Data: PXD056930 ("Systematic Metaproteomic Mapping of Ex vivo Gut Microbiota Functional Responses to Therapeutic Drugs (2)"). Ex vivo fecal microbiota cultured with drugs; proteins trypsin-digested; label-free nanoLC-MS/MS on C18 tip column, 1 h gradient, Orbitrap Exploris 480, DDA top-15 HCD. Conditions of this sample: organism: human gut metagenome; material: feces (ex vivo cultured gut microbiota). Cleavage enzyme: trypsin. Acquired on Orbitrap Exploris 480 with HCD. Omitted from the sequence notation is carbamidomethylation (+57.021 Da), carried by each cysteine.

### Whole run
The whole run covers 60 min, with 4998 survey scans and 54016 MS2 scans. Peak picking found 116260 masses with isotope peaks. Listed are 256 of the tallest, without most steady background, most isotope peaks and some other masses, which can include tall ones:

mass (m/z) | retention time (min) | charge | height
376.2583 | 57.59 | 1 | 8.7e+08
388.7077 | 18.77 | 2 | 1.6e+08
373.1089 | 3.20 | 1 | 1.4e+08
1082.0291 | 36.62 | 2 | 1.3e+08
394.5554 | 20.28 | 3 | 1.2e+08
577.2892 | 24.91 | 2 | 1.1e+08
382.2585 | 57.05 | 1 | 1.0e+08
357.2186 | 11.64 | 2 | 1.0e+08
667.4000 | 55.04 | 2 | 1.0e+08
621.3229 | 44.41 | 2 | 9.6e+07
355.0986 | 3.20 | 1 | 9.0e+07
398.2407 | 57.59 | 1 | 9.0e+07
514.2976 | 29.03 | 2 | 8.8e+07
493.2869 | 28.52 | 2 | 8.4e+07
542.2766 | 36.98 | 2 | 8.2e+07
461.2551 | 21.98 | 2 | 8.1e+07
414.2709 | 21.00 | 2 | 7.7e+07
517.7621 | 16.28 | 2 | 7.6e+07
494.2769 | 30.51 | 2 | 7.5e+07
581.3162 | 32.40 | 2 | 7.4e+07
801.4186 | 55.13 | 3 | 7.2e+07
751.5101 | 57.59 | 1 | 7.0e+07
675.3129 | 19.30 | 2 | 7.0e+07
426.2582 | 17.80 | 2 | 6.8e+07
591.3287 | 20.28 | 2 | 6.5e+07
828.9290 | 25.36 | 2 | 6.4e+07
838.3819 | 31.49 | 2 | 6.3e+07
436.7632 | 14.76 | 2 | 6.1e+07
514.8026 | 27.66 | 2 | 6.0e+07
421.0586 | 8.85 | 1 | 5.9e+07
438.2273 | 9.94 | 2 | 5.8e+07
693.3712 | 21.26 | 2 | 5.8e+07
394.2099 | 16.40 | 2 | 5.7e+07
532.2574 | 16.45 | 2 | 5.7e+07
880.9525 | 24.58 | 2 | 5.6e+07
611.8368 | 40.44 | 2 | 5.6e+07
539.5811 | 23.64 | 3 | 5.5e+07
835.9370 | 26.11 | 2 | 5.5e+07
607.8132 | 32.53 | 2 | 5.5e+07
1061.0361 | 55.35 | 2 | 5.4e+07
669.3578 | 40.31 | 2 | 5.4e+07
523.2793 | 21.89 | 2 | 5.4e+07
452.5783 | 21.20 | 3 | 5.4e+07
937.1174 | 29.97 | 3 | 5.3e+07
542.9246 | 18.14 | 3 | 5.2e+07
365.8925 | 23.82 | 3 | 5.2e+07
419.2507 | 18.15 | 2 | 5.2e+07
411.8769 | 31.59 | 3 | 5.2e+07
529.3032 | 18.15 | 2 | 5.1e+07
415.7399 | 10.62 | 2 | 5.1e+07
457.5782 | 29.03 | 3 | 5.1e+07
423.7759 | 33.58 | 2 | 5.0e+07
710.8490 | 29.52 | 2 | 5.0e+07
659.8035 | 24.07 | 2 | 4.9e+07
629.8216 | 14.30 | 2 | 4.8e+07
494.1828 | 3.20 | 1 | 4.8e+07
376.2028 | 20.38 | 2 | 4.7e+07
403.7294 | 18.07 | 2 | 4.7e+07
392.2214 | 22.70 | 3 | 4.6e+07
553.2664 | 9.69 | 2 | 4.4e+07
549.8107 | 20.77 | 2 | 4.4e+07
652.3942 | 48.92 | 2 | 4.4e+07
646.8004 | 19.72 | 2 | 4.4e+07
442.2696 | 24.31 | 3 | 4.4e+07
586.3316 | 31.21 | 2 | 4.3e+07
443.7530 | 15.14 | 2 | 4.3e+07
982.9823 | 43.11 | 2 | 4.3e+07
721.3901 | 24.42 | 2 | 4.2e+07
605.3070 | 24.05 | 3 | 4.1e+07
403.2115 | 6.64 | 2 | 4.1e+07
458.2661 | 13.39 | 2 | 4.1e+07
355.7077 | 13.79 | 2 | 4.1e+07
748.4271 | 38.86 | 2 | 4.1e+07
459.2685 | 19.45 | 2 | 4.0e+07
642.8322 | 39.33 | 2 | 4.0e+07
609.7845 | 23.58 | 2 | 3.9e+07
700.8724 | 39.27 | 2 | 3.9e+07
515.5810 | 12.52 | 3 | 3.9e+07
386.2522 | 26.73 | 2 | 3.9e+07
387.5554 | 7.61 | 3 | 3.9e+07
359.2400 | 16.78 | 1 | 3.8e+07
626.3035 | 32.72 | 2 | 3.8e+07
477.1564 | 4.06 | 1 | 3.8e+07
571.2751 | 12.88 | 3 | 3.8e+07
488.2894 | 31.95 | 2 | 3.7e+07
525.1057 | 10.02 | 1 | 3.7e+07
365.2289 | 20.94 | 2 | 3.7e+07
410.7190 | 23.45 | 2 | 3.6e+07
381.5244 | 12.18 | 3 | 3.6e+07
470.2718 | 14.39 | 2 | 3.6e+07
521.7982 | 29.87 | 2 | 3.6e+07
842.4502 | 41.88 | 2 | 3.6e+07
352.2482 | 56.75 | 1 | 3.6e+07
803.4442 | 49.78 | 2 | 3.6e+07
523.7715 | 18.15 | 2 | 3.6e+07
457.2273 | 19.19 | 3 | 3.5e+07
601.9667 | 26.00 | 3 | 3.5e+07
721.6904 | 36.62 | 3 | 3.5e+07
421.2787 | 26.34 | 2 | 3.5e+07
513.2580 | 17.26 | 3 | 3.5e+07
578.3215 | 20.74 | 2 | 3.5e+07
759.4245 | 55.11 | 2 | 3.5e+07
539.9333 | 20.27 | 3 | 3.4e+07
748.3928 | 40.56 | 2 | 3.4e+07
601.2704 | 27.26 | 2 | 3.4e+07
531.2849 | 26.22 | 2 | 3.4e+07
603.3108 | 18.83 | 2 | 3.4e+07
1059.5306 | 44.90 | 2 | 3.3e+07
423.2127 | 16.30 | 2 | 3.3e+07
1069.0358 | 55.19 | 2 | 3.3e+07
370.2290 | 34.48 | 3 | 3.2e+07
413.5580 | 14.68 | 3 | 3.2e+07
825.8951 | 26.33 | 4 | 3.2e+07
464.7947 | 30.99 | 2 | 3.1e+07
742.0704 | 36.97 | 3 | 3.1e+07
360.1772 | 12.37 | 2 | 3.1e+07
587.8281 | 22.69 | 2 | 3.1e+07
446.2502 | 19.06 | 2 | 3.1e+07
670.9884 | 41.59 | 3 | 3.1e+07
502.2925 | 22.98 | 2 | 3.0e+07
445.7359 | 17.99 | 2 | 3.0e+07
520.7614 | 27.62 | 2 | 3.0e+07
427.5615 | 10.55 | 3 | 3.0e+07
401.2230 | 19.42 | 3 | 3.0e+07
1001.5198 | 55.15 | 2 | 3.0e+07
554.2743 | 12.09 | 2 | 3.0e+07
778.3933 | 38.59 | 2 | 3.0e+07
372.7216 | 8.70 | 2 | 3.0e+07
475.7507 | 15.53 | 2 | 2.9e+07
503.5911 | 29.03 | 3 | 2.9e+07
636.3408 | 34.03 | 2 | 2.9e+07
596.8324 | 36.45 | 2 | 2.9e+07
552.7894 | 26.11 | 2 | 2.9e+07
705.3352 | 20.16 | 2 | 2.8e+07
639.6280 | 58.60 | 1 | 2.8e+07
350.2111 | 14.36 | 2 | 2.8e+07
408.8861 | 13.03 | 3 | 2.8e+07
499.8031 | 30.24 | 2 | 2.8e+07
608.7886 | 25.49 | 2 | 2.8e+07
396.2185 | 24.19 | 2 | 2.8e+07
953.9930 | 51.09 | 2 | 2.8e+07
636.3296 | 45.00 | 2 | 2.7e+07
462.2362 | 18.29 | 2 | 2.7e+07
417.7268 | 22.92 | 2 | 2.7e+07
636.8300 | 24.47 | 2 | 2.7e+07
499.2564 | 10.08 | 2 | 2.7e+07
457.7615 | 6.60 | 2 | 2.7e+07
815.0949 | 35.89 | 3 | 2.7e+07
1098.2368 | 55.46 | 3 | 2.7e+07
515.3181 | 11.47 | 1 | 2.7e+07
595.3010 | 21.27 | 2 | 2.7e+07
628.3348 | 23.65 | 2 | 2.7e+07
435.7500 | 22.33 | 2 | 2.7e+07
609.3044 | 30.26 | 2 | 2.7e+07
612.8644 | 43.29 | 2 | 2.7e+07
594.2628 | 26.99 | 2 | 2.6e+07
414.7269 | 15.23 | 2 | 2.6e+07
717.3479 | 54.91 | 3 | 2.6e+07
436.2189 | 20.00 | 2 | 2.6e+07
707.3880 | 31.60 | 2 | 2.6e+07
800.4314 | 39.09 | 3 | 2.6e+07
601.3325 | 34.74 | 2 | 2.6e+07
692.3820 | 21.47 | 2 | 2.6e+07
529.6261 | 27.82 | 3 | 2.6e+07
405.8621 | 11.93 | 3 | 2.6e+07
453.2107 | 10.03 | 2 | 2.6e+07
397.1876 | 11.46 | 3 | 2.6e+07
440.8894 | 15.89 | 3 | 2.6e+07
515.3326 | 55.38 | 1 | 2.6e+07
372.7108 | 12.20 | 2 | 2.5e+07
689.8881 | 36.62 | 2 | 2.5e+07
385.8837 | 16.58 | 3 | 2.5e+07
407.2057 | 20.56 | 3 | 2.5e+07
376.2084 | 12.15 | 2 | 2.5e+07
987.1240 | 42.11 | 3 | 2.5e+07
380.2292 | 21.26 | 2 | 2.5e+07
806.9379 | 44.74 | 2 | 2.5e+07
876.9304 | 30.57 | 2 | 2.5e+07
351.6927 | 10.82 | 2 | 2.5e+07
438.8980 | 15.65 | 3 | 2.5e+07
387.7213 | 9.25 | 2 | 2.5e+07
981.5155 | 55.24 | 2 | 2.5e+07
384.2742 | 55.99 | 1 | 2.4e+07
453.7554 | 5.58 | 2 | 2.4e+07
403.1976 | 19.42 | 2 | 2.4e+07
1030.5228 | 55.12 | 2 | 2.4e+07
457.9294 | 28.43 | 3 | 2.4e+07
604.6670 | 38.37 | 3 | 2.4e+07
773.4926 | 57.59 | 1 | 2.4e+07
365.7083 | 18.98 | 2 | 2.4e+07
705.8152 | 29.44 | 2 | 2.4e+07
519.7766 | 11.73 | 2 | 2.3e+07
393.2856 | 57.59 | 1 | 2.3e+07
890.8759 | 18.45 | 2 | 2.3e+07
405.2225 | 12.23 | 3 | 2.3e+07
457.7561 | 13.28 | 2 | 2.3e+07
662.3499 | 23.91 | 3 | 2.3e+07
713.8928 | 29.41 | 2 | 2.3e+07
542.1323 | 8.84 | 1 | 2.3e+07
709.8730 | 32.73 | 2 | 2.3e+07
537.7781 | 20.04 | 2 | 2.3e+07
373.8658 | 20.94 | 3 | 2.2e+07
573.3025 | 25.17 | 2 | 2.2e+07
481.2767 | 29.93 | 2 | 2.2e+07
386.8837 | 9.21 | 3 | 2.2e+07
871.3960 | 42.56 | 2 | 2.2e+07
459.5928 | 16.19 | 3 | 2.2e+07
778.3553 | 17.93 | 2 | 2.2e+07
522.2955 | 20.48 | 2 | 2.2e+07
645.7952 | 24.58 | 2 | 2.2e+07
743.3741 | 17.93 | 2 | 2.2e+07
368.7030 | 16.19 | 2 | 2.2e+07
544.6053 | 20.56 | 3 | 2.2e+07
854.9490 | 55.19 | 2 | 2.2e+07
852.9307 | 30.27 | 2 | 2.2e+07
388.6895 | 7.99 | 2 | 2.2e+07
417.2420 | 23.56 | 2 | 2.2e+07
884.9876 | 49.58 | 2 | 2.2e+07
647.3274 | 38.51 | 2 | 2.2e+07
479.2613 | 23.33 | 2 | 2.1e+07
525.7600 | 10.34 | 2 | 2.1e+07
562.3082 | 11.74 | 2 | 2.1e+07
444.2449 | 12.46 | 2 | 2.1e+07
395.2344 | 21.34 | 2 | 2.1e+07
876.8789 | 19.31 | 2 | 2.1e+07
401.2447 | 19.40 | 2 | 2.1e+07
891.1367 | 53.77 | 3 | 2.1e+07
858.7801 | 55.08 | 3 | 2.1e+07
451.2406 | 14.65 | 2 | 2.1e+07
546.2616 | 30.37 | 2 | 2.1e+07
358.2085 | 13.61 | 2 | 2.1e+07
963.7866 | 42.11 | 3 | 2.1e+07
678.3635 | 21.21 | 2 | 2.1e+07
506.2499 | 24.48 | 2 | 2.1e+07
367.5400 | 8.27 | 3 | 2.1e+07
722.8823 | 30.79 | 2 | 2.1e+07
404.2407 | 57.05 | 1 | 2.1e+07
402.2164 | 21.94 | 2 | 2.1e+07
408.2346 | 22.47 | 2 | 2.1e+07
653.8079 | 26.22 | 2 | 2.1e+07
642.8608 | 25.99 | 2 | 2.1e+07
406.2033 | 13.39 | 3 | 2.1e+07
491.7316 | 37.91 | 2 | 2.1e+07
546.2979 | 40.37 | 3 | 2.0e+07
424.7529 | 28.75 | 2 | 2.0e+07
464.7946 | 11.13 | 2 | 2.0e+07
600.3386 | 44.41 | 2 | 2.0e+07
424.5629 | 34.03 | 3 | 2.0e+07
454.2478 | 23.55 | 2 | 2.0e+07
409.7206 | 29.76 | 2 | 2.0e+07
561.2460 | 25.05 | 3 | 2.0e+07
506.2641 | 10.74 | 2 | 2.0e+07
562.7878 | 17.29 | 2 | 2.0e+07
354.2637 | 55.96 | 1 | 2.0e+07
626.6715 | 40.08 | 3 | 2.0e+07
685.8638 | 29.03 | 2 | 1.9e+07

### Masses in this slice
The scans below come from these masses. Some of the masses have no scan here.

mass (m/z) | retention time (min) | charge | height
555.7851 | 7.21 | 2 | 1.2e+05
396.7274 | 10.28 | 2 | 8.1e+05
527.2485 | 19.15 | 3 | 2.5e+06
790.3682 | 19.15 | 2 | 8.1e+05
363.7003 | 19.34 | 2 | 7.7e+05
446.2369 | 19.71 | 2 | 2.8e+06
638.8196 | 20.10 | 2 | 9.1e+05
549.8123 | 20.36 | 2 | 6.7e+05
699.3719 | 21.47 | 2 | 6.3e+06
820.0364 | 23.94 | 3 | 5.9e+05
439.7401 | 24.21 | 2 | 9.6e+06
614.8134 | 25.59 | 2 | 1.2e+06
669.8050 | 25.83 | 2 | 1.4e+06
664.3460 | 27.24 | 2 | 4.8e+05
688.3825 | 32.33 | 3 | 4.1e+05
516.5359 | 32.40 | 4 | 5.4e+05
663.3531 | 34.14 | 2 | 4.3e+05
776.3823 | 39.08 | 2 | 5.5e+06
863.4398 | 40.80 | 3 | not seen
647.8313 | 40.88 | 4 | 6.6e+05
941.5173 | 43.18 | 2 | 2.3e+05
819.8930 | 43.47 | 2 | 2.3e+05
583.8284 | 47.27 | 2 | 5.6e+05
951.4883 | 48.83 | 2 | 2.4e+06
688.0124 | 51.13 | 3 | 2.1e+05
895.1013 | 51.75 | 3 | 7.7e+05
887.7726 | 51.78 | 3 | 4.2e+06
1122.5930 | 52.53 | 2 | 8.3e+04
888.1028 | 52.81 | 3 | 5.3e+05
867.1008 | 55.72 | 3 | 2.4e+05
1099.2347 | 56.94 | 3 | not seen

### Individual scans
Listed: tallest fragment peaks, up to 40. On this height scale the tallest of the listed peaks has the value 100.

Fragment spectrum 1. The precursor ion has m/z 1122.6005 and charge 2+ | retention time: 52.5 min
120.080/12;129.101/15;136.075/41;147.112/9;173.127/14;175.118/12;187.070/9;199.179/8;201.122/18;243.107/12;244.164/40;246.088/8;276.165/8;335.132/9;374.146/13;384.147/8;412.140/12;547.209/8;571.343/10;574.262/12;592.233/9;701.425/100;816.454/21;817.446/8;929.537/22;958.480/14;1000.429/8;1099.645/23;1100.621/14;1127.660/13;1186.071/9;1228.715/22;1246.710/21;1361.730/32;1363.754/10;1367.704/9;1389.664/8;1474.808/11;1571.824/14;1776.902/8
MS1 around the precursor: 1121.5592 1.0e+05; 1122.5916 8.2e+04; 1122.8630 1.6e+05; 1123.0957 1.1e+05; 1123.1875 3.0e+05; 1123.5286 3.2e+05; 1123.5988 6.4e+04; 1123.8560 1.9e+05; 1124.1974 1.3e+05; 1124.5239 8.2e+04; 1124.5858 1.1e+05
Peak labels: {"y1 +K": 147.112, "y2 +P": 244.164, "y5 +VID": 571.343, "y11": 1127.660, "y12 +T": 1228.715, "b2 +TV": 201.122, "b5 +MNQ": 574.262, "y1-H2O": 129.101, "a2": 173.127, "internal MNQ": 374.146}
Best candidate: TVMNQVDEVTGLSSLVVIDPK, fairly confident

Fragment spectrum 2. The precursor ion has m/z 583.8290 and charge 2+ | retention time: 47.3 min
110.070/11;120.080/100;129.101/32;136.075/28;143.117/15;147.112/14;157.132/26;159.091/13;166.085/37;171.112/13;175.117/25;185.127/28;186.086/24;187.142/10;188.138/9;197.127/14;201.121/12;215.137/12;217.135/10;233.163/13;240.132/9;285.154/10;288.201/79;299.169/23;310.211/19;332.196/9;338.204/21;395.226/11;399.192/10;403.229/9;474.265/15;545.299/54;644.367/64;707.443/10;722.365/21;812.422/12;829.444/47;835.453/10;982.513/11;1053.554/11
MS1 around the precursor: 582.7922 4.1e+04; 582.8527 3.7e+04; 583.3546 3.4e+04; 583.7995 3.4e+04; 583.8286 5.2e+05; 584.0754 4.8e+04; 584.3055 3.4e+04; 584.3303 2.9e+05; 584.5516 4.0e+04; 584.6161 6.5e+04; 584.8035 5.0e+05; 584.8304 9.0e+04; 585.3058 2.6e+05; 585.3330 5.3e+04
Peak labels: {"y1 +K": 147.112, "y6": 722.365, "y7 +L": 835.453, "y8 +F": 982.513, "y9 +A": 1053.554, "b2 +IA": 185.127, "b3 +F": 332.196, "y1-H2O": 129.101, "y2-NH3": 201.121, "a2": 157.132, "imm. F": 120.080}
Best candidate: IAFLFEEVAK, confident

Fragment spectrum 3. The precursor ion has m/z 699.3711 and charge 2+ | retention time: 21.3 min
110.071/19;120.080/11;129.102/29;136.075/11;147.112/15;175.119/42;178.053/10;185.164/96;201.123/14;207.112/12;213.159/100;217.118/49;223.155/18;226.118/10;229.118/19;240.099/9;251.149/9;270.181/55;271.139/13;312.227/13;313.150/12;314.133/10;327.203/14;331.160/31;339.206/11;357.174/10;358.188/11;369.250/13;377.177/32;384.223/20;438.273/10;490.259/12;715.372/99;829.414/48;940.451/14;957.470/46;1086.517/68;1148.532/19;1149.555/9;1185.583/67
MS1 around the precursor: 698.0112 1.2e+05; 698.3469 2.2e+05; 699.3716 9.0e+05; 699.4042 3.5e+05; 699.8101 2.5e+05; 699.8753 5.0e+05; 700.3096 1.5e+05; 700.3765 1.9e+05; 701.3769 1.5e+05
Peak labels: {"y1 +R": 175.119, "y3 +SD": 377.177, "y4 +I": 490.259, "y6 +PQ": 715.372, "y6^2+": 358.188, "y7 +N": 829.414, "y8 +Q": 957.470, "y9 +E": 1086.517, "y10 +V": 1185.583, "b2 +LV": 213.159, "b3 +V": 312.227, "y8-NH3": 940.451, "a2": 185.164, "internal IS": 201.123, "internal PQ": 226.118, "internal VE": 229.118, "internal VEQ": 357.174}
Best candidate: LVVEQNPQISDR, confident

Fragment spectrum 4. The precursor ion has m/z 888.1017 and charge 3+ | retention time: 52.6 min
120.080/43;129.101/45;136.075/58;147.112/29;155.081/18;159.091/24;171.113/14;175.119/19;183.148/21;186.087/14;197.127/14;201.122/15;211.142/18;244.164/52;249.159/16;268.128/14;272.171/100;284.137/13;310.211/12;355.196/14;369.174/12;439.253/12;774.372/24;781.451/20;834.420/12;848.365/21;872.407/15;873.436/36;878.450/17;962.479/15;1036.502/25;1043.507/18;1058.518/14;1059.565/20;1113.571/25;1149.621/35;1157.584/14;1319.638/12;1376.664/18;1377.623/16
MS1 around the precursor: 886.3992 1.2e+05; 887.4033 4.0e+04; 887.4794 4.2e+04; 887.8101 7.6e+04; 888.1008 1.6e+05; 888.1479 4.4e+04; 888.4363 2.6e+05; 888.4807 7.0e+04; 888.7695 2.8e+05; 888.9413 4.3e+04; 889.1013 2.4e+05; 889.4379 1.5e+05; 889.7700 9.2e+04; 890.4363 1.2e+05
Peak labels: {"y1 +K": 147.112, "y2 +P": 244.164, "y6": 774.372, "y7 +V": 873.436, "y8 +Y": 1036.502, "y10 +PW": 1319.638, "y11 +G": 1376.664, "b7": 848.365, "b9 +PL": 1058.518, "b10 +V": 1157.584, "y1-H2O": 129.101, "y3-NH3": 355.196, "a2": 249.159, "internal VPL": 310.211, "internal PLVE": 439.253, "imm. Y": 136.075, "imm. W": 159.091}
Best candidate: YINN[Deamidated]DQVPLVEGPWYVCELQPK, tentative; YIN[Deamidated]NDQVPLVEGPWYVCELQPK, doubtful; YINNDQ[Deamidated]VPLVEGPWYVCELQPK, doubtful
Same sequence; the site is what is uncertain.

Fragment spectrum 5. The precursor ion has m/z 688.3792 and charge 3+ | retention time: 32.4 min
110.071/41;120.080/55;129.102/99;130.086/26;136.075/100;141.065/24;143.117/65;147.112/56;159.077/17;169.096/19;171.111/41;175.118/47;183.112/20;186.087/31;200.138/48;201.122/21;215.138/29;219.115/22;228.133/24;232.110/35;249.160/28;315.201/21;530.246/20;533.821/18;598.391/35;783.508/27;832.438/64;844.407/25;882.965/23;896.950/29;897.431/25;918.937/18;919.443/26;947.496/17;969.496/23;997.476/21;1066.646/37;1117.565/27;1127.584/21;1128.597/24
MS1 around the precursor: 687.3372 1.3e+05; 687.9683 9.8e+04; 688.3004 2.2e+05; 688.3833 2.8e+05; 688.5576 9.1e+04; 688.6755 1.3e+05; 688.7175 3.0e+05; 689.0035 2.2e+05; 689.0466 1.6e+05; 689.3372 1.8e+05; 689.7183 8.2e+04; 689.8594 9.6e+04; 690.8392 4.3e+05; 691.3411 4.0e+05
Peak labels: {"y1 +K": 147.112, "y6": 598.391, "y8 +GK": 783.508, "y10 +PW": 1066.646, "y10^2+": 533.821, "b2 +TG": 159.077, "b10": 997.476, "y1-H2O": 129.102, "y1-NH3": 130.086, "b2-H2O": 141.065, "a10": 969.496}
Best candidate: TGIGRPGPCTPWGKPALGLK, fairly confident

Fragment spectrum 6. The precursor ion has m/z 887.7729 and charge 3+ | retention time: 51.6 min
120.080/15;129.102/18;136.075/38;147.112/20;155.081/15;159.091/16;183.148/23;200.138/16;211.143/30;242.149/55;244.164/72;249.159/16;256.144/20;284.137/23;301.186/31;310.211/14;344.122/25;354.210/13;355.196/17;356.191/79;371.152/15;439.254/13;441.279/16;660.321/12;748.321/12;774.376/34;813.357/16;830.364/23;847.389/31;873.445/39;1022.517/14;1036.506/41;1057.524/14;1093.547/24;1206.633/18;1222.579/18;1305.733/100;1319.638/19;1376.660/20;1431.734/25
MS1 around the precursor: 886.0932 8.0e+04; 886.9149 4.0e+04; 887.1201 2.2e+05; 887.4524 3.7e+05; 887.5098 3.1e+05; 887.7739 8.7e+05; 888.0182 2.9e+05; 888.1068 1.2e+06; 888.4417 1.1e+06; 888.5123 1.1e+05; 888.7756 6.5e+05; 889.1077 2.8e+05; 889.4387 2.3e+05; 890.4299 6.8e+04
Peak labels: {"y1 +K": 147.112, "y2 +P": 244.164, "y6": 774.376, "y7 +V": 873.445, "y8 +Y": 1036.506, "y9 +W": 1222.579, "y10 +P": 1319.638, "y10^2+": 660.321, "y11 +G": 1376.660, "b6": 748.321, "b7 +V": 847.389, "b9 +PL": 1057.524, "y1-H2O": 129.102, "y3-H2O": 354.210, "y3-NH3": 355.196, "b7-NH3": 830.364, "a2": 249.159, "internal GP": 155.081, "internal PL-CO": 183.148, "internal PL": 211.143, "internal LQ": 242.149, "internal PW-CO": 256.144, "internal PW": 284.137, "internal VPL": 310.211, "internal PLVE": 439.254, "imm. Y": 136.075, "imm. W": 159.091}
Best candidate: YINNDQVPLVEGPWYVCELQPK, confident

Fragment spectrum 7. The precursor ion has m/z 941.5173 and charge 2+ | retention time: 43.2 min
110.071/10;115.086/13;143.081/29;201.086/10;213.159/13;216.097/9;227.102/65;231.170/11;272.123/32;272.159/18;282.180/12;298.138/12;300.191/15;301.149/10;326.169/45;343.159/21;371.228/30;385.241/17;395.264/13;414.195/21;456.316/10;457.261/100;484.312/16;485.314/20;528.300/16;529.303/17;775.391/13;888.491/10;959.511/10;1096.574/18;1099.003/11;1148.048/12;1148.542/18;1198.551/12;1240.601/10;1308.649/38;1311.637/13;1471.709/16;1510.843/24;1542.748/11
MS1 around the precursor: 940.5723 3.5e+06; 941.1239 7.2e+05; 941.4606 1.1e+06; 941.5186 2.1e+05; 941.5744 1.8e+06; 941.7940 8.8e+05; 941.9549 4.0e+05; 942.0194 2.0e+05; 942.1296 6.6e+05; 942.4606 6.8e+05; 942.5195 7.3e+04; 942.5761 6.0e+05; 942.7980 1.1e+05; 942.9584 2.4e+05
Peak labels: {"y14": 1510.843, "b4": 301.149}
Best candidate: ASAAAPVGDVTLTLTPELR, tentative

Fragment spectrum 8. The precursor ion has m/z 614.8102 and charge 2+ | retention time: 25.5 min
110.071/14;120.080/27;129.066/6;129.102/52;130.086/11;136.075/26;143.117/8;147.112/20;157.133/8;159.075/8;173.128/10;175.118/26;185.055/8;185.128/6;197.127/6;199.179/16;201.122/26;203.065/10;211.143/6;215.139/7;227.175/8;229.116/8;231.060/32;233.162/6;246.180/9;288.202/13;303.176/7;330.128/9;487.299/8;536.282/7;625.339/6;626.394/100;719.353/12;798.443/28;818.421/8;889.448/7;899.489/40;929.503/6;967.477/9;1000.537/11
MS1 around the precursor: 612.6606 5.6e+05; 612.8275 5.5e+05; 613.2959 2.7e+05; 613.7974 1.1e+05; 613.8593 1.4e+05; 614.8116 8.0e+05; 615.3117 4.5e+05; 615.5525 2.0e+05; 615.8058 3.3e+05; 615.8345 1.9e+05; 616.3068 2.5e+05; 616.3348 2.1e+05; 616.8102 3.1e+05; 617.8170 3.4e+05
Peak labels: {"y1 +R": 175.118, "y2 +Q": 303.176, "y5 +PLI": 626.394, "y7 +GD": 798.443, "y8 +T": 899.489, "b2 +DD": 231.060, "b3 +V": 330.128, "a2": 203.065}
Best candidate: DDVTGDPLIQR, confident

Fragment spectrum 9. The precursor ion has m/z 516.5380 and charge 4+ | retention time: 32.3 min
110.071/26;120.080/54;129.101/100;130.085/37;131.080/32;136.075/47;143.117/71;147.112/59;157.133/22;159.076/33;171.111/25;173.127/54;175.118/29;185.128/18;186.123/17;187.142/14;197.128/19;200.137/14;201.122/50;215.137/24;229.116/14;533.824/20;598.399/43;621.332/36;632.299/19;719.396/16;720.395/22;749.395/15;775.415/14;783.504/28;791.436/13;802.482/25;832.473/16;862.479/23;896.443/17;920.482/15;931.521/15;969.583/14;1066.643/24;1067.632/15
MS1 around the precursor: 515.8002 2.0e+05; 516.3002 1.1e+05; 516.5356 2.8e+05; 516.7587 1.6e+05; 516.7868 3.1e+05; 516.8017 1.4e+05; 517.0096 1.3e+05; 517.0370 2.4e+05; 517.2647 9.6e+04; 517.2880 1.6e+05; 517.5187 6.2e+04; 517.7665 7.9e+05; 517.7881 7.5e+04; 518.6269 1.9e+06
Same neutral mass as scan 5, at another charge and at about the same time. Shared peaks include that scan's b2, y1, y6, y8, y10 and y10^2+.
Peak labels: {"y1 +K": 147.112, "y6": 598.399, "y8 +GK": 783.504, "y9 +W": 969.583, "y10 +P": 1066.643, "y10^2+": 533.824, "b2 +TG": 159.076, "b9": 896.443, "y1-H2O": 129.101, "y1-NH3": 130.085, "b8-NH3": 719.396, "b12-NH3^2+": 632.299, "a2": 131.080}
Best candidate: TGIGRPGPCTPWGKPALGLK, fairly confident

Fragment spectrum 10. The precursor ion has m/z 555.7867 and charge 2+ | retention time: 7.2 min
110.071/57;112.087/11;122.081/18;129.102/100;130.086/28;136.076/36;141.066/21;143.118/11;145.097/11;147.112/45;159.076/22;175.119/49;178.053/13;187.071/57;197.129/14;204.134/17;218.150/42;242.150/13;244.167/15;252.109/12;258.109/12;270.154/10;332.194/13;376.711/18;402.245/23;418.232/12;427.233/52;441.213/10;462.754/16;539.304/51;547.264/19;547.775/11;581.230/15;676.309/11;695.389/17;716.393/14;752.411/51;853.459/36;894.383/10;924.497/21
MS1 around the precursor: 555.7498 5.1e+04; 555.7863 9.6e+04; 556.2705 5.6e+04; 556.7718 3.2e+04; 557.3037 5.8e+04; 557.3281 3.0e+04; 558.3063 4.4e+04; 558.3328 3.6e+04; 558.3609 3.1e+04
Peak labels: no ion series assigned
Best candidate: no confident match

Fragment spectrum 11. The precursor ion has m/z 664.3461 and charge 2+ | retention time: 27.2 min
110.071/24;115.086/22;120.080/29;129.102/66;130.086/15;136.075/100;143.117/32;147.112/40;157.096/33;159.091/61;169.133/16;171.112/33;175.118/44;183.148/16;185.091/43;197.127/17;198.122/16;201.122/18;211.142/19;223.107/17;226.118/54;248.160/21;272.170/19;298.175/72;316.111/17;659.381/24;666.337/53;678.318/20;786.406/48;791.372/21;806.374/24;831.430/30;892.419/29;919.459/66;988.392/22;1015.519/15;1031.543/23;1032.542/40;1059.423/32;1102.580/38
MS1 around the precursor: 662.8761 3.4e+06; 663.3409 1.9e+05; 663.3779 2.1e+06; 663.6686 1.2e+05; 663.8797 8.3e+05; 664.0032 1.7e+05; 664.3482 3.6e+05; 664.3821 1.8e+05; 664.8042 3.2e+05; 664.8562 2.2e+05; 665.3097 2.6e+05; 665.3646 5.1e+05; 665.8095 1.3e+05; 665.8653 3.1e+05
Peak labels: no ion series assigned
Best candidate: no confident match

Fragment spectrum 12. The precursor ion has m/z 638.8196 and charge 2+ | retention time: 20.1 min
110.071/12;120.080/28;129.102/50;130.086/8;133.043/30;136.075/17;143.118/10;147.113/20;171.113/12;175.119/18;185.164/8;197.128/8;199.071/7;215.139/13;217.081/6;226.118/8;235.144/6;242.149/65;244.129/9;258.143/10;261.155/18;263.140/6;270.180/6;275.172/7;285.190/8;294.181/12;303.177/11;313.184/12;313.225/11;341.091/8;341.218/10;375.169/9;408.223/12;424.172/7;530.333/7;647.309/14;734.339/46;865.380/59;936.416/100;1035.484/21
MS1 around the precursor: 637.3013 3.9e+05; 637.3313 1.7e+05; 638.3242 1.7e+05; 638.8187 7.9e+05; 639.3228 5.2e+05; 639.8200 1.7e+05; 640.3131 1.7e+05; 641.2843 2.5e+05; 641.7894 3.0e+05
Peak labels: {"y1 +R": 175.119, "y2 +Q": 303.177, "y5 +SQE": 647.309, "y6 +S": 734.339, "y7 +M": 865.380, "y8 +A": 936.416, "y9 +V": 1035.484, "b3 +AGL": 242.149, "b4 +V": 341.218, "a4": 313.225, "internal GL-CO": 143.118, "internal GL": 171.113, "internal GLV": 270.180}
Best candidate: AGLVAMSSQEQR, confident

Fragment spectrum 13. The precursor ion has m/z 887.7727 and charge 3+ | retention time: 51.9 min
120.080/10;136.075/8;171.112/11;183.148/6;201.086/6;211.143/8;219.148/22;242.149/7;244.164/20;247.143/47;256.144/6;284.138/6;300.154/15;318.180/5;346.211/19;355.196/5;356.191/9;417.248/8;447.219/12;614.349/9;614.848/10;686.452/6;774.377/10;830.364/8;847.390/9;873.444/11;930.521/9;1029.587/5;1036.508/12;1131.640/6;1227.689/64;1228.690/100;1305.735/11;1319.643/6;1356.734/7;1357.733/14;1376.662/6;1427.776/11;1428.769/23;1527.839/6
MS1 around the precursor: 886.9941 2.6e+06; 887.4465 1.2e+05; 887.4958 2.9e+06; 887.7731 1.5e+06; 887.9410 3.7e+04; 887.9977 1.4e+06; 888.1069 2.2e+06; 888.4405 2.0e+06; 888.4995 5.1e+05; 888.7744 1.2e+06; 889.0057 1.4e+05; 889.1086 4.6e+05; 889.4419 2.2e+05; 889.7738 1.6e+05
The same precursor as scan 6 and at about the same time. Shared peaks include scan 6's b7, y2, y6, y7, y8, y10 and y11.
Peak labels: {"y2 +PK": 244.164, "y5 +ELQ": 614.349, "y6 +C": 774.377, "y7 +V": 873.444, "y8 +Y": 1036.508, "y10 +PW": 1319.643, "y11 +G": 1376.662, "b7": 847.390, "y3-NH3": 355.196, "b7-NH3": 830.364, "imm. Y": 136.075}
Best candidate: YINNDQVPLVEGPWYVCELQPK, fairly confident
Probably mixed in: VFVAEPTVEDTIAILR/2 at m/z 887.00, with b2 247.143, b3 346.211, b4 417.248, y6 686.452, y8 930.521, y9 1029.587, y11 1227.689, y12 1356.734, y13 1427.776

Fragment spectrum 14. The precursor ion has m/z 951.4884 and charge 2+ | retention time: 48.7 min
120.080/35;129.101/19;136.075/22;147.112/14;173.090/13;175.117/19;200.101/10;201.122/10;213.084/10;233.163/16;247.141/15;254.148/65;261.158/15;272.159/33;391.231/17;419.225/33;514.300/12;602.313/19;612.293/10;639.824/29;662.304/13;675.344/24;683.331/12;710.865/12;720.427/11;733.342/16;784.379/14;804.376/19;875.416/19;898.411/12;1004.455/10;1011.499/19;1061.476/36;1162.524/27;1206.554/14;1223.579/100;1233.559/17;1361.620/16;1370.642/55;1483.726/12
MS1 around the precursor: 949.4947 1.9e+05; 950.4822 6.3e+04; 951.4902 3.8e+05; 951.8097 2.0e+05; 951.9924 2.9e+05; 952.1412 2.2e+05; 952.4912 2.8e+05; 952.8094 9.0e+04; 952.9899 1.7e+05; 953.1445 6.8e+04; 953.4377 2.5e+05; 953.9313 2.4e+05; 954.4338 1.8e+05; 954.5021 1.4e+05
Peak labels: {"y1 +K": 147.112, "y6": 683.331, "y7 +T": 784.379, "y8 +N": 898.411, "y9 +L": 1011.499, "y11 +PD": 1223.579, "y11^2+": 612.293, "y12 +F": 1370.642, "y13 +I": 1483.726, "b2 +AT": 173.090, "b3 +V": 272.159, "b4 +F": 419.225, "y1-H2O": 129.101, "y11-NH3": 1206.554, "b3-H2O": 254.148, "b5-H2O": 514.300, "a4": 391.231, "internal TV": 201.122, "internal PD": 213.084, "internal FI-CO": 233.163, "internal VF": 247.141, "internal FI": 261.158, "imm. F": 120.080, "imm. Y": 136.075}
Best candidate: ATVFIFPDLNTGNTTYK, confident

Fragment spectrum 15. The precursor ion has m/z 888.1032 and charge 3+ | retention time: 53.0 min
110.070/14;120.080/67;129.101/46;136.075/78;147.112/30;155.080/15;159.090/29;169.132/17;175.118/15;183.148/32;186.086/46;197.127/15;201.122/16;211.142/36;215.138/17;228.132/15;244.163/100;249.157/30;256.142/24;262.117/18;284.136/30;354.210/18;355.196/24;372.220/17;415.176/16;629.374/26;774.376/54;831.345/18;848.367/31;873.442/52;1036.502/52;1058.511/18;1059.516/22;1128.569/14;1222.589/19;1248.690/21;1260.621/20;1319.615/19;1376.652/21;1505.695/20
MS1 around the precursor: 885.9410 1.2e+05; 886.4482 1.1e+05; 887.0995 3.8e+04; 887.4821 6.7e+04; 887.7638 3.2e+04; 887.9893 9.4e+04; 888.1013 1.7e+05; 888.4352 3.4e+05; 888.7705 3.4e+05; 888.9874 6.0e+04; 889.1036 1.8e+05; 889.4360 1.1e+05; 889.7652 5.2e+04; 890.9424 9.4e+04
Compared with scan 6, the neutral mass is about 0.99 Da heavier. Shared peaks include scan 6's y1, y2, y6, y7, y8, y9 and y11. Shifted by that mass: that scan's b7 to 848.367, b9 to 1058.511.
Peak labels: {"y1 +K": 147.112, "y2 +P": 244.163, "y3 +Q": 372.220, "y6 +CEL": 774.376, "y7 +V": 873.442, "y8 +Y": 1036.502, "y9 +W": 1222.589, "y11 +GP": 1376.652, "y12 +E": 1505.695, "b7": 848.367, "b9 +PL": 1058.511, "y1-H2O": 129.101, "y3-H2O": 354.210, "y3-NH3": 355.196, "b7-NH3": 831.345, "a2": 249.157, "internal GP": 155.080, "internal VP-CO": 169.132, "internal PL-CO": 183.148, "internal VP": 197.127, "internal PL": 211.142, "internal IN": 228.132, "internal PW-CO": 256.142, "internal PW": 284.136, "imm. Y": 136.075, "imm. W": 159.090, "b9 M+1": 1059.516}
Best candidate: YINN[Deamidated]DQVPLVEGPWYVCELQPK, tentative; YIN[Deamidated]NDQVPLVEGPWYVCELQPK, tentative; YINNDQ[Deamidated]VPLVEGPWYVCELQPK, doubtful
Same sequence; the site is what is uncertain.

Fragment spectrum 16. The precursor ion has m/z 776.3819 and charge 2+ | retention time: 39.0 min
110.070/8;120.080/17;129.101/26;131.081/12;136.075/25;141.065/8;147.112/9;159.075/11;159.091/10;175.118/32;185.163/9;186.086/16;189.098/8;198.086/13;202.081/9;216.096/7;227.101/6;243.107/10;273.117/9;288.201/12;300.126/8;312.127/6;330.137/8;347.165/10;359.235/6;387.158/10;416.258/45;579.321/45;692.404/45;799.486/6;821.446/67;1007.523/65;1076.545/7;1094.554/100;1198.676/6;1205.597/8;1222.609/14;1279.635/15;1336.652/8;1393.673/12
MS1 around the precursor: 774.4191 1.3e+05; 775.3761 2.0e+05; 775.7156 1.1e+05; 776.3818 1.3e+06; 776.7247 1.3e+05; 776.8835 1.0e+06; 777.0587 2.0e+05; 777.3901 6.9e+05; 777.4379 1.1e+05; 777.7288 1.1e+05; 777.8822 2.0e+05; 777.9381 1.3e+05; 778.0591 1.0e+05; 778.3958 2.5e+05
Peak labels: {"y1 +R": 175.118, "y2 +L": 288.201, "y3 +A": 359.235, "y4 +G": 416.258, "y5 +Y": 579.321, "y6 +L": 692.404, "y7 +E": 821.446, "y8 +W": 1007.523, "y9 +S": 1094.554, "y10 +Q": 1222.609, "y11 +G": 1279.635, "y12 +G": 1336.652, "y13 +G": 1393.673, "b2 +AS": 159.075, "b3 +G": 216.096, "b4 +G": 273.117, "b5 +G": 330.137, "y9-H2O": 1076.545, "b2-H2O": 141.065, "b3-H2O": 198.086, "b5-H2O": 312.127, "a2": 131.081, "internal GQ": 186.086, "internal SGG": 202.081, "internal GGQ": 243.107, "internal GGGQ": 300.126, "imm. Y": 136.075, "imm. W": 159.091}
Best candidate: ASGGGQSWELYGALR, confident

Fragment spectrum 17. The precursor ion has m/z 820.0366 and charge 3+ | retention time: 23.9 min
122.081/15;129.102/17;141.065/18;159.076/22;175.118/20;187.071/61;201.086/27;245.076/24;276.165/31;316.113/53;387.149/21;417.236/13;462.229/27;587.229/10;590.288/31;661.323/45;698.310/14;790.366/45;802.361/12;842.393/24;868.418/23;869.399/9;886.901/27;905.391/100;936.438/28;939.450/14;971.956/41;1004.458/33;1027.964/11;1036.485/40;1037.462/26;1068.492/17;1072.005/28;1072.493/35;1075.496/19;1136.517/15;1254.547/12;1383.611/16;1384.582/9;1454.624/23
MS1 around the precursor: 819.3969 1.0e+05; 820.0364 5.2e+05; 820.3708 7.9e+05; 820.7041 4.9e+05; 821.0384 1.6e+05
Peak labels: {"y1 +R": 175.118, "y2 +T": 276.165, "y4 +GE": 462.229, "y5 +Q": 590.288, "y6 +A": 661.323, "y7 +E": 790.366, "y8 +D": 905.391, "y9 +V": 1004.458, "y10 +A": 1075.496, "y16^2+": 886.901, "y17^2+ +V": 936.438, "y18^2+ +A": 971.956, "y19^2+ +E": 1036.485, "y20^2+ +A": 1072.005, "y21^2+ +E": 1136.517, "b2 +AD": 187.071, "b3 +E": 316.113, "b4 +A": 387.149, "b6 +EA": 587.229, "b8 +VR": 842.393, "b9 +P": 939.450, "b10 +E": 1068.492, "b12 +GE": 1254.547, "b13 +E": 1383.611, "b14 +A": 1454.624, "y19-NH3^2+": 1027.964, "a2": 159.076, "internal EA": 201.086, "internal DE": 245.076}
Best candidate: ADEAEAVRPEGEEAVDEAQGETR, confident

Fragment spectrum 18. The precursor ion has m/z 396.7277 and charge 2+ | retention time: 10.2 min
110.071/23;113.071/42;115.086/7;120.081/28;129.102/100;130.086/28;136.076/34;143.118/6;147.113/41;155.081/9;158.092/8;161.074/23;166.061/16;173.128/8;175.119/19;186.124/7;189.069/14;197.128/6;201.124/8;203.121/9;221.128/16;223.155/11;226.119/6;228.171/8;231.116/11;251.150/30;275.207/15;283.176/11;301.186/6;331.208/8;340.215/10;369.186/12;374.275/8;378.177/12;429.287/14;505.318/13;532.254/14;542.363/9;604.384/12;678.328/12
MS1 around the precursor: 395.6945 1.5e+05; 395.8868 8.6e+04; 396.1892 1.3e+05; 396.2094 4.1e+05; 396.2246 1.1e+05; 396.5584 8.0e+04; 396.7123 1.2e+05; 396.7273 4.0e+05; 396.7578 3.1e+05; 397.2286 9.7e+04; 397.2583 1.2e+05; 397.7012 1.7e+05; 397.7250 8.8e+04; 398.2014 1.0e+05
Peak labels: {"y1 +K": 147.113, "y2 +K": 275.207, "y3 +V": 374.275, "y4 +M": 505.318, "y5 +V": 604.384, "b2 +GM": 189.069, "y1-H2O": 129.102, "y1-NH3": 130.086, "a2": 161.074}
Best candidate: GMVMVKK, confident

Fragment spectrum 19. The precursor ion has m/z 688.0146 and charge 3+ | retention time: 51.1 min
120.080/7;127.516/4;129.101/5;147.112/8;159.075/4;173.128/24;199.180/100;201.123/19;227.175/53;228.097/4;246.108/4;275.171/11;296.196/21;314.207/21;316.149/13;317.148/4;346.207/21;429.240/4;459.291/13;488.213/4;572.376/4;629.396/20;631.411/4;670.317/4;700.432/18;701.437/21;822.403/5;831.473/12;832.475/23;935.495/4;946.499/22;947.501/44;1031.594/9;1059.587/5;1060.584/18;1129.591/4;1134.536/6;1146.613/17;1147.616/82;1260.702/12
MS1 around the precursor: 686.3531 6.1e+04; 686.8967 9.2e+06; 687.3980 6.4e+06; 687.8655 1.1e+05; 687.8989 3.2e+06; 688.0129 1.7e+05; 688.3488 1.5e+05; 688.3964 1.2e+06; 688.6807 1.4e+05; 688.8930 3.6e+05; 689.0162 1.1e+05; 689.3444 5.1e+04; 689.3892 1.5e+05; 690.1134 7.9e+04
Peak labels: {"y7": 822.403, "y8 +L": 935.495, "imm. F": 120.080}
Best candidate: ITSGPNWEEILGGEFEKR, tentative
Probably mixed in: ILSLDMAGLIAGAK/2 at m/z 686.90, with y1 147.112, b2 227.175, y3 275.171, b3 314.207, y4 346.207, y5 459.291, y6 572.376, y7 629.396, y8 700.432, y9 831.473, y10 946.499, y11 1059.587, y12 1146.613

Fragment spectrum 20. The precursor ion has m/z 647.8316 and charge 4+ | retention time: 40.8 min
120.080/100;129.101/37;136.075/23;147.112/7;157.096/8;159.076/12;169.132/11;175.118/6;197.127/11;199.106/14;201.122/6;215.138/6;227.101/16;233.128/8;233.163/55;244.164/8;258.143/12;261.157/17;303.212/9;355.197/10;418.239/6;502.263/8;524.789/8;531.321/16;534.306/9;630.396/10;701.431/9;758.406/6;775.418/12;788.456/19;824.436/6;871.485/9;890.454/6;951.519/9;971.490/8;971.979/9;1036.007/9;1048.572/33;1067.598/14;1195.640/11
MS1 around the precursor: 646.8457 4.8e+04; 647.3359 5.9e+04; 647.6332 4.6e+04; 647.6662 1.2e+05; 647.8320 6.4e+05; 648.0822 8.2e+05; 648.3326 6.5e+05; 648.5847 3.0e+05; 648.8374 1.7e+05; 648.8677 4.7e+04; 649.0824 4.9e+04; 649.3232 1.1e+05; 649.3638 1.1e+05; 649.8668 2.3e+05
Peak labels: {"y1 +K": 147.112, "y2 +R": 303.212, "y3 +D": 418.239, "y4 +I": 531.321, "y5 +V": 630.396, "y6 +A": 701.431, "y7 +S": 788.456, "y8 +Y": 951.519, "y9 +P": 1048.572, "y9^2+": 524.789, "y10 +F": 1195.640, "y13^2+ +PEK": 775.418, "y16^2+ +YND": 971.490, "y17^2+ +E": 1036.007, "b2 +FL": 261.157, "y1-H2O": 129.101, "a2": 233.163, "internal GV": 157.096, "internal TG": 159.076, "internal LT-H2O": 197.127, "internal PE-CO": 199.106, "internal LT": 215.138, "internal PE": 227.101, "internal EK": 258.143, "internal PEK": 355.197, "internal PEKF": 502.263, "imm. F": 120.080, "imm. Y": 136.075}
Best candidate: FLTGVEYNDPEKFPYSAVIDRK, confident

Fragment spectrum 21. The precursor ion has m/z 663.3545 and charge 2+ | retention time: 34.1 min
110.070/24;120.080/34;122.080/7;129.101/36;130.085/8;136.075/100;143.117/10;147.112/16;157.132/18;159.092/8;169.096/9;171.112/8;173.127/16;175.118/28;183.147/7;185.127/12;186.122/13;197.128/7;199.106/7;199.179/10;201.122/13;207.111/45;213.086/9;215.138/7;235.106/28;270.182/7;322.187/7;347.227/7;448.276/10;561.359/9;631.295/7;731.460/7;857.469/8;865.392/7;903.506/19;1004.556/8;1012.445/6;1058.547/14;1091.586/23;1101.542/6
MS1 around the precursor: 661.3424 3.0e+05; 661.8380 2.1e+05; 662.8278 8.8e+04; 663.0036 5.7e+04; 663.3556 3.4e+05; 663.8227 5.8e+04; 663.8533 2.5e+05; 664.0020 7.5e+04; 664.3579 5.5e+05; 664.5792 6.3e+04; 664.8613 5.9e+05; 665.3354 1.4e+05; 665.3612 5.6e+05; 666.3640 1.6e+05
Peak labels: {"y1 +K": 147.112, "y3 +SL": 347.227, "y4 +T": 448.276, "y5 +L": 561.359, "y7 +GI": 731.460, "y9 +GD": 903.506, "y10 +T": 1004.556, "y11 +S": 1091.586, "b2 +YA": 235.106, "y1-H2O": 129.101, "y1-NH3": 130.085, "a2": 207.111, "internal GI-CO": 143.117, "internal GI": 171.112, "internal SL-CO": 173.127, "internal LT-H2O": 197.128, "internal SL": 201.122, "internal LT": 215.138, "imm. Y": 136.075}
Best candidate: YASTGDGILTSLK, confident

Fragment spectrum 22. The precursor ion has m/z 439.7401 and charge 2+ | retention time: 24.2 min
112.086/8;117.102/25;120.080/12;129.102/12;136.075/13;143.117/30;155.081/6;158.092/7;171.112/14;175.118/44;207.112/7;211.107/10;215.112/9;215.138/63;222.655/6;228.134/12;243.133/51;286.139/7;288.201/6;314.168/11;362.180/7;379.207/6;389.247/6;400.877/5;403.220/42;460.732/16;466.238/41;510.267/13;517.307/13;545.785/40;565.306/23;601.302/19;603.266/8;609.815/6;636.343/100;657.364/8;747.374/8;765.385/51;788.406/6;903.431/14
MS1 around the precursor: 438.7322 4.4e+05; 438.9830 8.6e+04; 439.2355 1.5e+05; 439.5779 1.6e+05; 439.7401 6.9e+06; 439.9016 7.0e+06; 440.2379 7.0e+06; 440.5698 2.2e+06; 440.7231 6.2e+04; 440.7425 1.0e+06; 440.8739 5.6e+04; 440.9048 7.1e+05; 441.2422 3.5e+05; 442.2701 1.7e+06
Peak labels: {"y1 +R": 175.118, "y3 +FG": 379.207, "y4 +S": 466.238, "y5 +V": 565.306, "y6 +A": 636.343, "y7 +E": 765.385, "b2 +IE": 243.133, "b3 +A": 314.168, "y1-NH3": 158.092, "y2-NH3": 215.112, "y3-NH3": 362.180, "y7-H2O": 747.374, "a2": 215.138, "internal AV-CO": 143.117, "internal AV": 171.112, "imm. R-NH3": 112.086, "imm. F": 120.080}
Best candidate: IEAVSFGR, confident

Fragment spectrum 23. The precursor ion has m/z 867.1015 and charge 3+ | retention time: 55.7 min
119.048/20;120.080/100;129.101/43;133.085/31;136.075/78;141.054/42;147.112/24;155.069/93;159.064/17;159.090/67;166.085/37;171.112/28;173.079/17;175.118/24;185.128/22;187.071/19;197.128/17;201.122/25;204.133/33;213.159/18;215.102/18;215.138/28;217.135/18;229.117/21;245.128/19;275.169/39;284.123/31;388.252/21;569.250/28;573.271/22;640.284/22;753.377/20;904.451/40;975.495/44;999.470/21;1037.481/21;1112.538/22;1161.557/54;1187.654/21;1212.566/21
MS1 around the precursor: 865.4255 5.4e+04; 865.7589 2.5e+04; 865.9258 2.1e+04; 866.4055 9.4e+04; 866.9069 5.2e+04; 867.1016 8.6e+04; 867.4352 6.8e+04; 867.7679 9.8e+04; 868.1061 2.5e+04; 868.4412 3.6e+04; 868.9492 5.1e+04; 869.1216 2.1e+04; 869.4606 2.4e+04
Peak labels: {"y1 +K": 147.112, "y2 +G": 204.133, "y3 +A": 275.169, "y4 +I": 388.252, "y8": 904.451, "y9 +A": 975.495, "y10 +W": 1161.557, "b5": 573.271, "b12": 1212.566, "y1-H2O": 129.101, "a2": 215.138, "internal PAD": 284.123, "internal PADVAD": 569.250, "imm. W": 159.090}
Best candidate: ELGCIPADVADALIWACDQIIAGK, fairly confident

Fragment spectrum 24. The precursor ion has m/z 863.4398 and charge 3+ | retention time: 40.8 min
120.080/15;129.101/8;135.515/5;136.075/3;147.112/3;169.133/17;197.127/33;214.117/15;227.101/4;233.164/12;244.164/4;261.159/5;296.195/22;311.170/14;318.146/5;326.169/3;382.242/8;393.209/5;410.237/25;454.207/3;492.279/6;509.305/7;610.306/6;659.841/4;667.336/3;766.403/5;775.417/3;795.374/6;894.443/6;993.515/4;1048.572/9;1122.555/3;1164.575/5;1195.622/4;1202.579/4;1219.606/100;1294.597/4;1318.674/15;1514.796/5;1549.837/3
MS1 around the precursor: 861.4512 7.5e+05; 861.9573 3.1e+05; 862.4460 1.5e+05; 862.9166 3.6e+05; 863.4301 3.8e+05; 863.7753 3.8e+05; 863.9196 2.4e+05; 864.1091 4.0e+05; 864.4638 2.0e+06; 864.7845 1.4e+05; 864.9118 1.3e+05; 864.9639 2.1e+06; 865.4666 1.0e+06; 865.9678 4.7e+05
The same neutral mass as scan 20, in a different charge state and at about the same time. The peaks in common include scan 20's b2, y1, y9 and y13^2+.
Peak labels: {"y1 +K": 147.112, "y9": 1048.572, "y13": 1549.837, "y13^2+": 775.417, "y20^2+": 1164.575, "b2 +FL": 261.159, "y1-H2O": 129.101, "a2": 233.164, "imm. F": 120.080, "imm. Y": 136.075}
Best candidate: FLTGVEYNDPEKFPYSAVIDRK, tentative

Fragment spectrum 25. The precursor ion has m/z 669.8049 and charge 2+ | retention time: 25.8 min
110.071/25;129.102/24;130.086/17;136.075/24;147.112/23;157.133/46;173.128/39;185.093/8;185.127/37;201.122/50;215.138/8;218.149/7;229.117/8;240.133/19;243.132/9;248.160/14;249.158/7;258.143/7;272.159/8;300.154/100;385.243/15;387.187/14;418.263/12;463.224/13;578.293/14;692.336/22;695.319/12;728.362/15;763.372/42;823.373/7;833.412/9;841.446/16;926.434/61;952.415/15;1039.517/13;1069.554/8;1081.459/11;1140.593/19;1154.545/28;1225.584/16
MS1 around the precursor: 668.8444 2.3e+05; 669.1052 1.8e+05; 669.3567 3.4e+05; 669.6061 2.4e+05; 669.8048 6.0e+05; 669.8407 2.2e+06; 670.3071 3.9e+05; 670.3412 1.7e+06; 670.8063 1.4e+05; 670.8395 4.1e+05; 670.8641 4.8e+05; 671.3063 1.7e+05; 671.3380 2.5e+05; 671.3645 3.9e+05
Peak labels: no ion series assigned
Best candidate: unassigned

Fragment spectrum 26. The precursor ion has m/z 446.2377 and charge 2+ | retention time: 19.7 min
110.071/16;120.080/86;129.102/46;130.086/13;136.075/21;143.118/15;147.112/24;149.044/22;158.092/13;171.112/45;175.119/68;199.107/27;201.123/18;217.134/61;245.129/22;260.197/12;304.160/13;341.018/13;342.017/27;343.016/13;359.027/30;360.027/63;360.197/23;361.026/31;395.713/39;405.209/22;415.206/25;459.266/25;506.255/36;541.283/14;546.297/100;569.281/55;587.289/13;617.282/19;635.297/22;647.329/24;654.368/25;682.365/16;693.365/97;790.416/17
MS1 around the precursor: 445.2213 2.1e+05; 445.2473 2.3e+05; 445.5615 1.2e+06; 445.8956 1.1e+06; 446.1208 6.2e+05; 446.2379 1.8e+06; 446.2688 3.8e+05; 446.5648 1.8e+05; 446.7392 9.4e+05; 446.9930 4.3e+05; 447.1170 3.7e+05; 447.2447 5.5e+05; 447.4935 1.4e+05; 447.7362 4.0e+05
Peak labels: {"y1 +R": 175.119, "y3 +GQ": 360.197, "y4 +V": 459.266, "y5 +S": 546.297, "y6 +F": 693.365, "y7 +P": 790.416, "y7^2+": 395.713, "b2 +TP": 199.107, "y1-NH3": 158.092, "a2": 171.112, "internal PF-CO": 217.134, "internal PF": 245.129, "imm. F": 120.080}
Best candidate: TPFSVGQR, confident

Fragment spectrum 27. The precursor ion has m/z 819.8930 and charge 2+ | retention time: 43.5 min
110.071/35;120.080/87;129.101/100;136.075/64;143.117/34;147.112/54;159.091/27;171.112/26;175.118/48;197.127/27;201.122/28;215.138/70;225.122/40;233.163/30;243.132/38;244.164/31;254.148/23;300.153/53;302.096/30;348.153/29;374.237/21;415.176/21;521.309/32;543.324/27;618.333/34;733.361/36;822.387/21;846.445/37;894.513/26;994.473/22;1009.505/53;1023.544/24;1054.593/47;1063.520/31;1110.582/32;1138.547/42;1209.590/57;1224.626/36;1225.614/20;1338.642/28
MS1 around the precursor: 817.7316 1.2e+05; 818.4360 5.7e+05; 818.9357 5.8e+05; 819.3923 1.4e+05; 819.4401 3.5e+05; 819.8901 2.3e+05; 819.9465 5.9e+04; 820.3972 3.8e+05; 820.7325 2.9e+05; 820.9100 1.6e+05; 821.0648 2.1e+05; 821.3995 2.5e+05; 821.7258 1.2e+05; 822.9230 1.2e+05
Peak labels: {"y1 +R": 175.118, "y5": 618.333, "y6 +D": 733.361, "y7 +I": 846.445, "y8 +Y": 1009.505, "y9 +E": 1138.547, "y10 +A": 1209.590, "y11 +E": 1338.642, "b3 +ADI": 300.153, "imm. Y": 136.075}
Best candidate: ADIEAEYIDQMALR via the M+1 peak, confident

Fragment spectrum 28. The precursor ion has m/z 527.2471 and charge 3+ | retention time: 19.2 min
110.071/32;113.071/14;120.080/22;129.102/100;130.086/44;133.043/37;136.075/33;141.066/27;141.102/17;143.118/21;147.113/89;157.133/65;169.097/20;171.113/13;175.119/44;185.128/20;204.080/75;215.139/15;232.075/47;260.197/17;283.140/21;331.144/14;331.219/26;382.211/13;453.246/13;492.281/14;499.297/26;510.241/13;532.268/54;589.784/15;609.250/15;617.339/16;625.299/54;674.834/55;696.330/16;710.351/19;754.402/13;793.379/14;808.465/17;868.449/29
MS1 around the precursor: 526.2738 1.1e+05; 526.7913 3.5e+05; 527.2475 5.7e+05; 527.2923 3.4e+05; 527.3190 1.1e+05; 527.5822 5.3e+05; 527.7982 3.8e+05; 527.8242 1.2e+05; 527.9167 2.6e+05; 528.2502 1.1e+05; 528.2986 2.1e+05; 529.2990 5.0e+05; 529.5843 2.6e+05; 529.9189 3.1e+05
Peak labels: {"y1 +R": 175.119, "y2 +R": 331.219, "y9^2+": 532.268, "y10^2+ +D": 589.784, "y11^2+ +A": 625.299, "y12^2+ +V": 674.834, "y13^2+ +A": 710.351, "b2 +CA": 232.075, "b3 +V": 331.144, "a1": 133.043, "a2": 204.080}
Best candidate: CAVADSCAVSIDRR, confident

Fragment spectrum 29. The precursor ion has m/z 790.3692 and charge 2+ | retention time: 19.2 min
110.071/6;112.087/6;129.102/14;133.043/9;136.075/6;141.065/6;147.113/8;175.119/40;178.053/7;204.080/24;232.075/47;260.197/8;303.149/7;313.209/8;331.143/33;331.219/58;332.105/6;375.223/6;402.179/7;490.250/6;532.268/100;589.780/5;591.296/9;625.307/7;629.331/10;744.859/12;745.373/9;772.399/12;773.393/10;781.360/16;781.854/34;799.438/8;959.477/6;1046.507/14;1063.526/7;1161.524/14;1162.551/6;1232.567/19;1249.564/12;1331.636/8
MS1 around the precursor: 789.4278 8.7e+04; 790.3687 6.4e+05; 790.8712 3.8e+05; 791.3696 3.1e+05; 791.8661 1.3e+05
Same neutral mass as scan 28, in a different charge state and at about the same time. Shared peaks include scan 28's b2, b3, y1, y2, y9^2+, y10^2+ and y11^2+.
Peak labels: {"y1 +R": 175.119, "y2 +R": 331.219, "y9": 1063.526, "y9^2+": 532.268, "y10^2+ +D": 589.780, "y11^2+ +A": 625.307, "b2 +CA": 232.075, "b3 +V": 331.143, "b4 +A": 402.179, "y2-H2O": 313.209, "y5-NH3": 629.331, "y7-NH3": 799.438, "y8-NH3": 959.477, "y9-NH3": 1046.507, "y10-NH3": 1161.524, "y11-NH3": 1232.567, "y12-NH3": 1331.636, "a1": 133.043, "a2": 204.080, "a3": 303.149, "p-H2O^2+": 781.360, "p-NH3^2+": 781.854, "imm. R-NH3": 112.087}
Best candidate: CAVADSCAVSIDRR, fairly confident

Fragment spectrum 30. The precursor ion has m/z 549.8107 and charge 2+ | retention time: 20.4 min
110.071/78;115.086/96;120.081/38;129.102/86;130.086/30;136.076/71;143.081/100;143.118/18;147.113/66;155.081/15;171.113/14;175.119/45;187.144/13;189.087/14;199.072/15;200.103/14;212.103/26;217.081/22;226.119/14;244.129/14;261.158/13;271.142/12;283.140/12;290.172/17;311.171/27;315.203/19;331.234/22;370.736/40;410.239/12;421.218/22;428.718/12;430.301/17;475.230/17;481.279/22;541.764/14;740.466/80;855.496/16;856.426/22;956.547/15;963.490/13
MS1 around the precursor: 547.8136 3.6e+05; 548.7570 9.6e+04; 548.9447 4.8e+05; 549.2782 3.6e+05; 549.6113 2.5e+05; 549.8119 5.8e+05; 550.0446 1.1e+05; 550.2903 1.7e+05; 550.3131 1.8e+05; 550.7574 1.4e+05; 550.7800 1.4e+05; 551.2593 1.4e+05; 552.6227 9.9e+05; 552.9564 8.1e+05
Peak labels: {"y1 +K": 147.113, "y3 +AI": 331.234, "y4 +V": 430.301, "y7 +PNV": 740.466, "y7^2+": 370.736, "y8 +D": 855.496, "y9 +T": 956.547, "b2 +AA": 143.081, "b3 +T": 244.129, "y1-H2O": 129.102, "y1-NH3": 130.086, "b3-H2O": 226.119, "a2": 115.086, "internal VA-CO": 143.118, "internal VA": 171.113, "internal TD-CO": 189.087, "internal TD-H2O": 199.072, "internal PN": 212.103, "internal TD": 217.081, "internal PNV": 311.171, "internal PNVV": 410.239, "internal PNVVA": 481.279}
Best candidate: AATDPNVVAIK, confident

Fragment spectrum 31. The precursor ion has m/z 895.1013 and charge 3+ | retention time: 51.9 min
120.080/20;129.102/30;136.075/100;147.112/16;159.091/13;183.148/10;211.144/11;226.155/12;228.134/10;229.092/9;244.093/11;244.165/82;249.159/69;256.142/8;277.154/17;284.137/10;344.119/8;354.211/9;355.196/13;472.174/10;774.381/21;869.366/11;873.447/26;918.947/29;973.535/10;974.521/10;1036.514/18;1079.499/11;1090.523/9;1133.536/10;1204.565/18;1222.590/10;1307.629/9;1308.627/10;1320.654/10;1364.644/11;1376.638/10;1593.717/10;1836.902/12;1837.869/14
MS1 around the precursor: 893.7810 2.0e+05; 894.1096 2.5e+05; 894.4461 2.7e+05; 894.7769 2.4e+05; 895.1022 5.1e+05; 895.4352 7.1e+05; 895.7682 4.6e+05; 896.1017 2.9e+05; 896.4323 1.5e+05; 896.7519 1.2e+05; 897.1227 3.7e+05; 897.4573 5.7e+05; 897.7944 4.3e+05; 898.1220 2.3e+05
Peak labels: {"y1 +K": 147.112, "y2 +P": 244.165, "y6": 774.381, "y7 +V": 873.447, "y8 +Y": 1036.514, "y9 +W": 1222.590, "y15": 1836.902, "y15^2+": 918.947, "b2 +YI": 277.154, "b11": 1307.629, "b12 +G": 1364.644, "y1-H2O": 129.102, "y2-H2O": 226.155, "y3-H2O": 354.211, "y3-NH3": 355.196, "y9-H2O": 1204.565, "a2": 249.159, "internal PL-CO": 183.148, "internal PL": 211.144, "internal IN": 228.134, "internal NN": 229.092, "internal DQ": 244.093, "internal PW-CO": 256.142, "internal PW": 284.137, "internal NND": 344.119, "internal NNDQ": 472.174, "imm. Y": 136.075, "imm. W": 159.091, "b11 M+1": 1308.627}
Best candidate: YINNDQVPLVEGPWYVCELQPK and a sodium ion in place of a proton (+21.982 Da), position not fixed by the fragments, tentative

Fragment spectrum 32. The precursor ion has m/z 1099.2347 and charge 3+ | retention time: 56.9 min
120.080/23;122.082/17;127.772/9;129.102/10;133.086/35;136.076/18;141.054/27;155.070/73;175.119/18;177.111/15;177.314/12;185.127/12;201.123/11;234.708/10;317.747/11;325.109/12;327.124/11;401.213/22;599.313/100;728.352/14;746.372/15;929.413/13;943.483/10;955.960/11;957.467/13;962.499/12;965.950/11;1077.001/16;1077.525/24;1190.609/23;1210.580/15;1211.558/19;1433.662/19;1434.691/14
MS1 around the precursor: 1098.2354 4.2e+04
Peak labels: no ion series assigned
Best candidate: none found

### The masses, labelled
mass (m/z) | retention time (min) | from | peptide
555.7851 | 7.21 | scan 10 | unknown
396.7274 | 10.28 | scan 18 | GMVMVKK
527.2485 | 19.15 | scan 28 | CAVADSCAVSIDRR
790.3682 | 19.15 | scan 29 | CAVADSCAVSIDRR
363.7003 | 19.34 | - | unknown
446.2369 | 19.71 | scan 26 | TPFSVGQR
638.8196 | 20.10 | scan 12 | AGLVAMSSQEQR
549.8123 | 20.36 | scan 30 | AATDPNVVAIK
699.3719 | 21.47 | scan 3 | LVVEQNPQISDR
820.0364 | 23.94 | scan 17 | ADEAEAVRPEGEEAVDEAQGETR
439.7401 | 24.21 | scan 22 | IEAVSFGR
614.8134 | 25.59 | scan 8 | DDVTGDPLIQR
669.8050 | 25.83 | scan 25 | unknown
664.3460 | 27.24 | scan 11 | unknown
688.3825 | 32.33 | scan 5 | TGIGRPGPCTPWGKPALGLK
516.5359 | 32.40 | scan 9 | TGIGRPGPCTPWGKPALGLK
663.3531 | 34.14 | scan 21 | YASTGDGILTSLK
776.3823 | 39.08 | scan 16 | ASGGGQSWELYGALR
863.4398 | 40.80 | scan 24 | FLTGVEYNDPEKFPYSAVIDRK (uncertain)
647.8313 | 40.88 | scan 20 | FLTGVEYNDPEKFPYSAVIDRK
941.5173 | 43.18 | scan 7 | ASAAAPVGDVTLTLTPELR (uncertain)
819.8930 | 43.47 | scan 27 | ADIEAEYIDQMALR via the M+1 peak
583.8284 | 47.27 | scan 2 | IAFLFEEVAK
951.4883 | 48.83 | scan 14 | ATVFIFPDLNTGNTTYK
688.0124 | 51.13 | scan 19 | ITSGPNWEEILGGEFEKR (uncertain)
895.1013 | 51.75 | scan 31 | YINNDQVPLVEGPWYVCELQPK with a sodium ion in place of a proton (+21.982 Da); the site is not settled (only a guess)
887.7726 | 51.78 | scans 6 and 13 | YINNDQVPLVEGPWYVCELQPK
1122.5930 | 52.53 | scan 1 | TVMNQVDEVTGLSSLVVIDPK
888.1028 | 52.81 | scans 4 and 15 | YINN[Deamidated]DQVPLVEGPWYVCELQPK (site uncertain)
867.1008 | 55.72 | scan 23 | ELGCIPADVADALIWACDQIIAGK
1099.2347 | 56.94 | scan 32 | unknown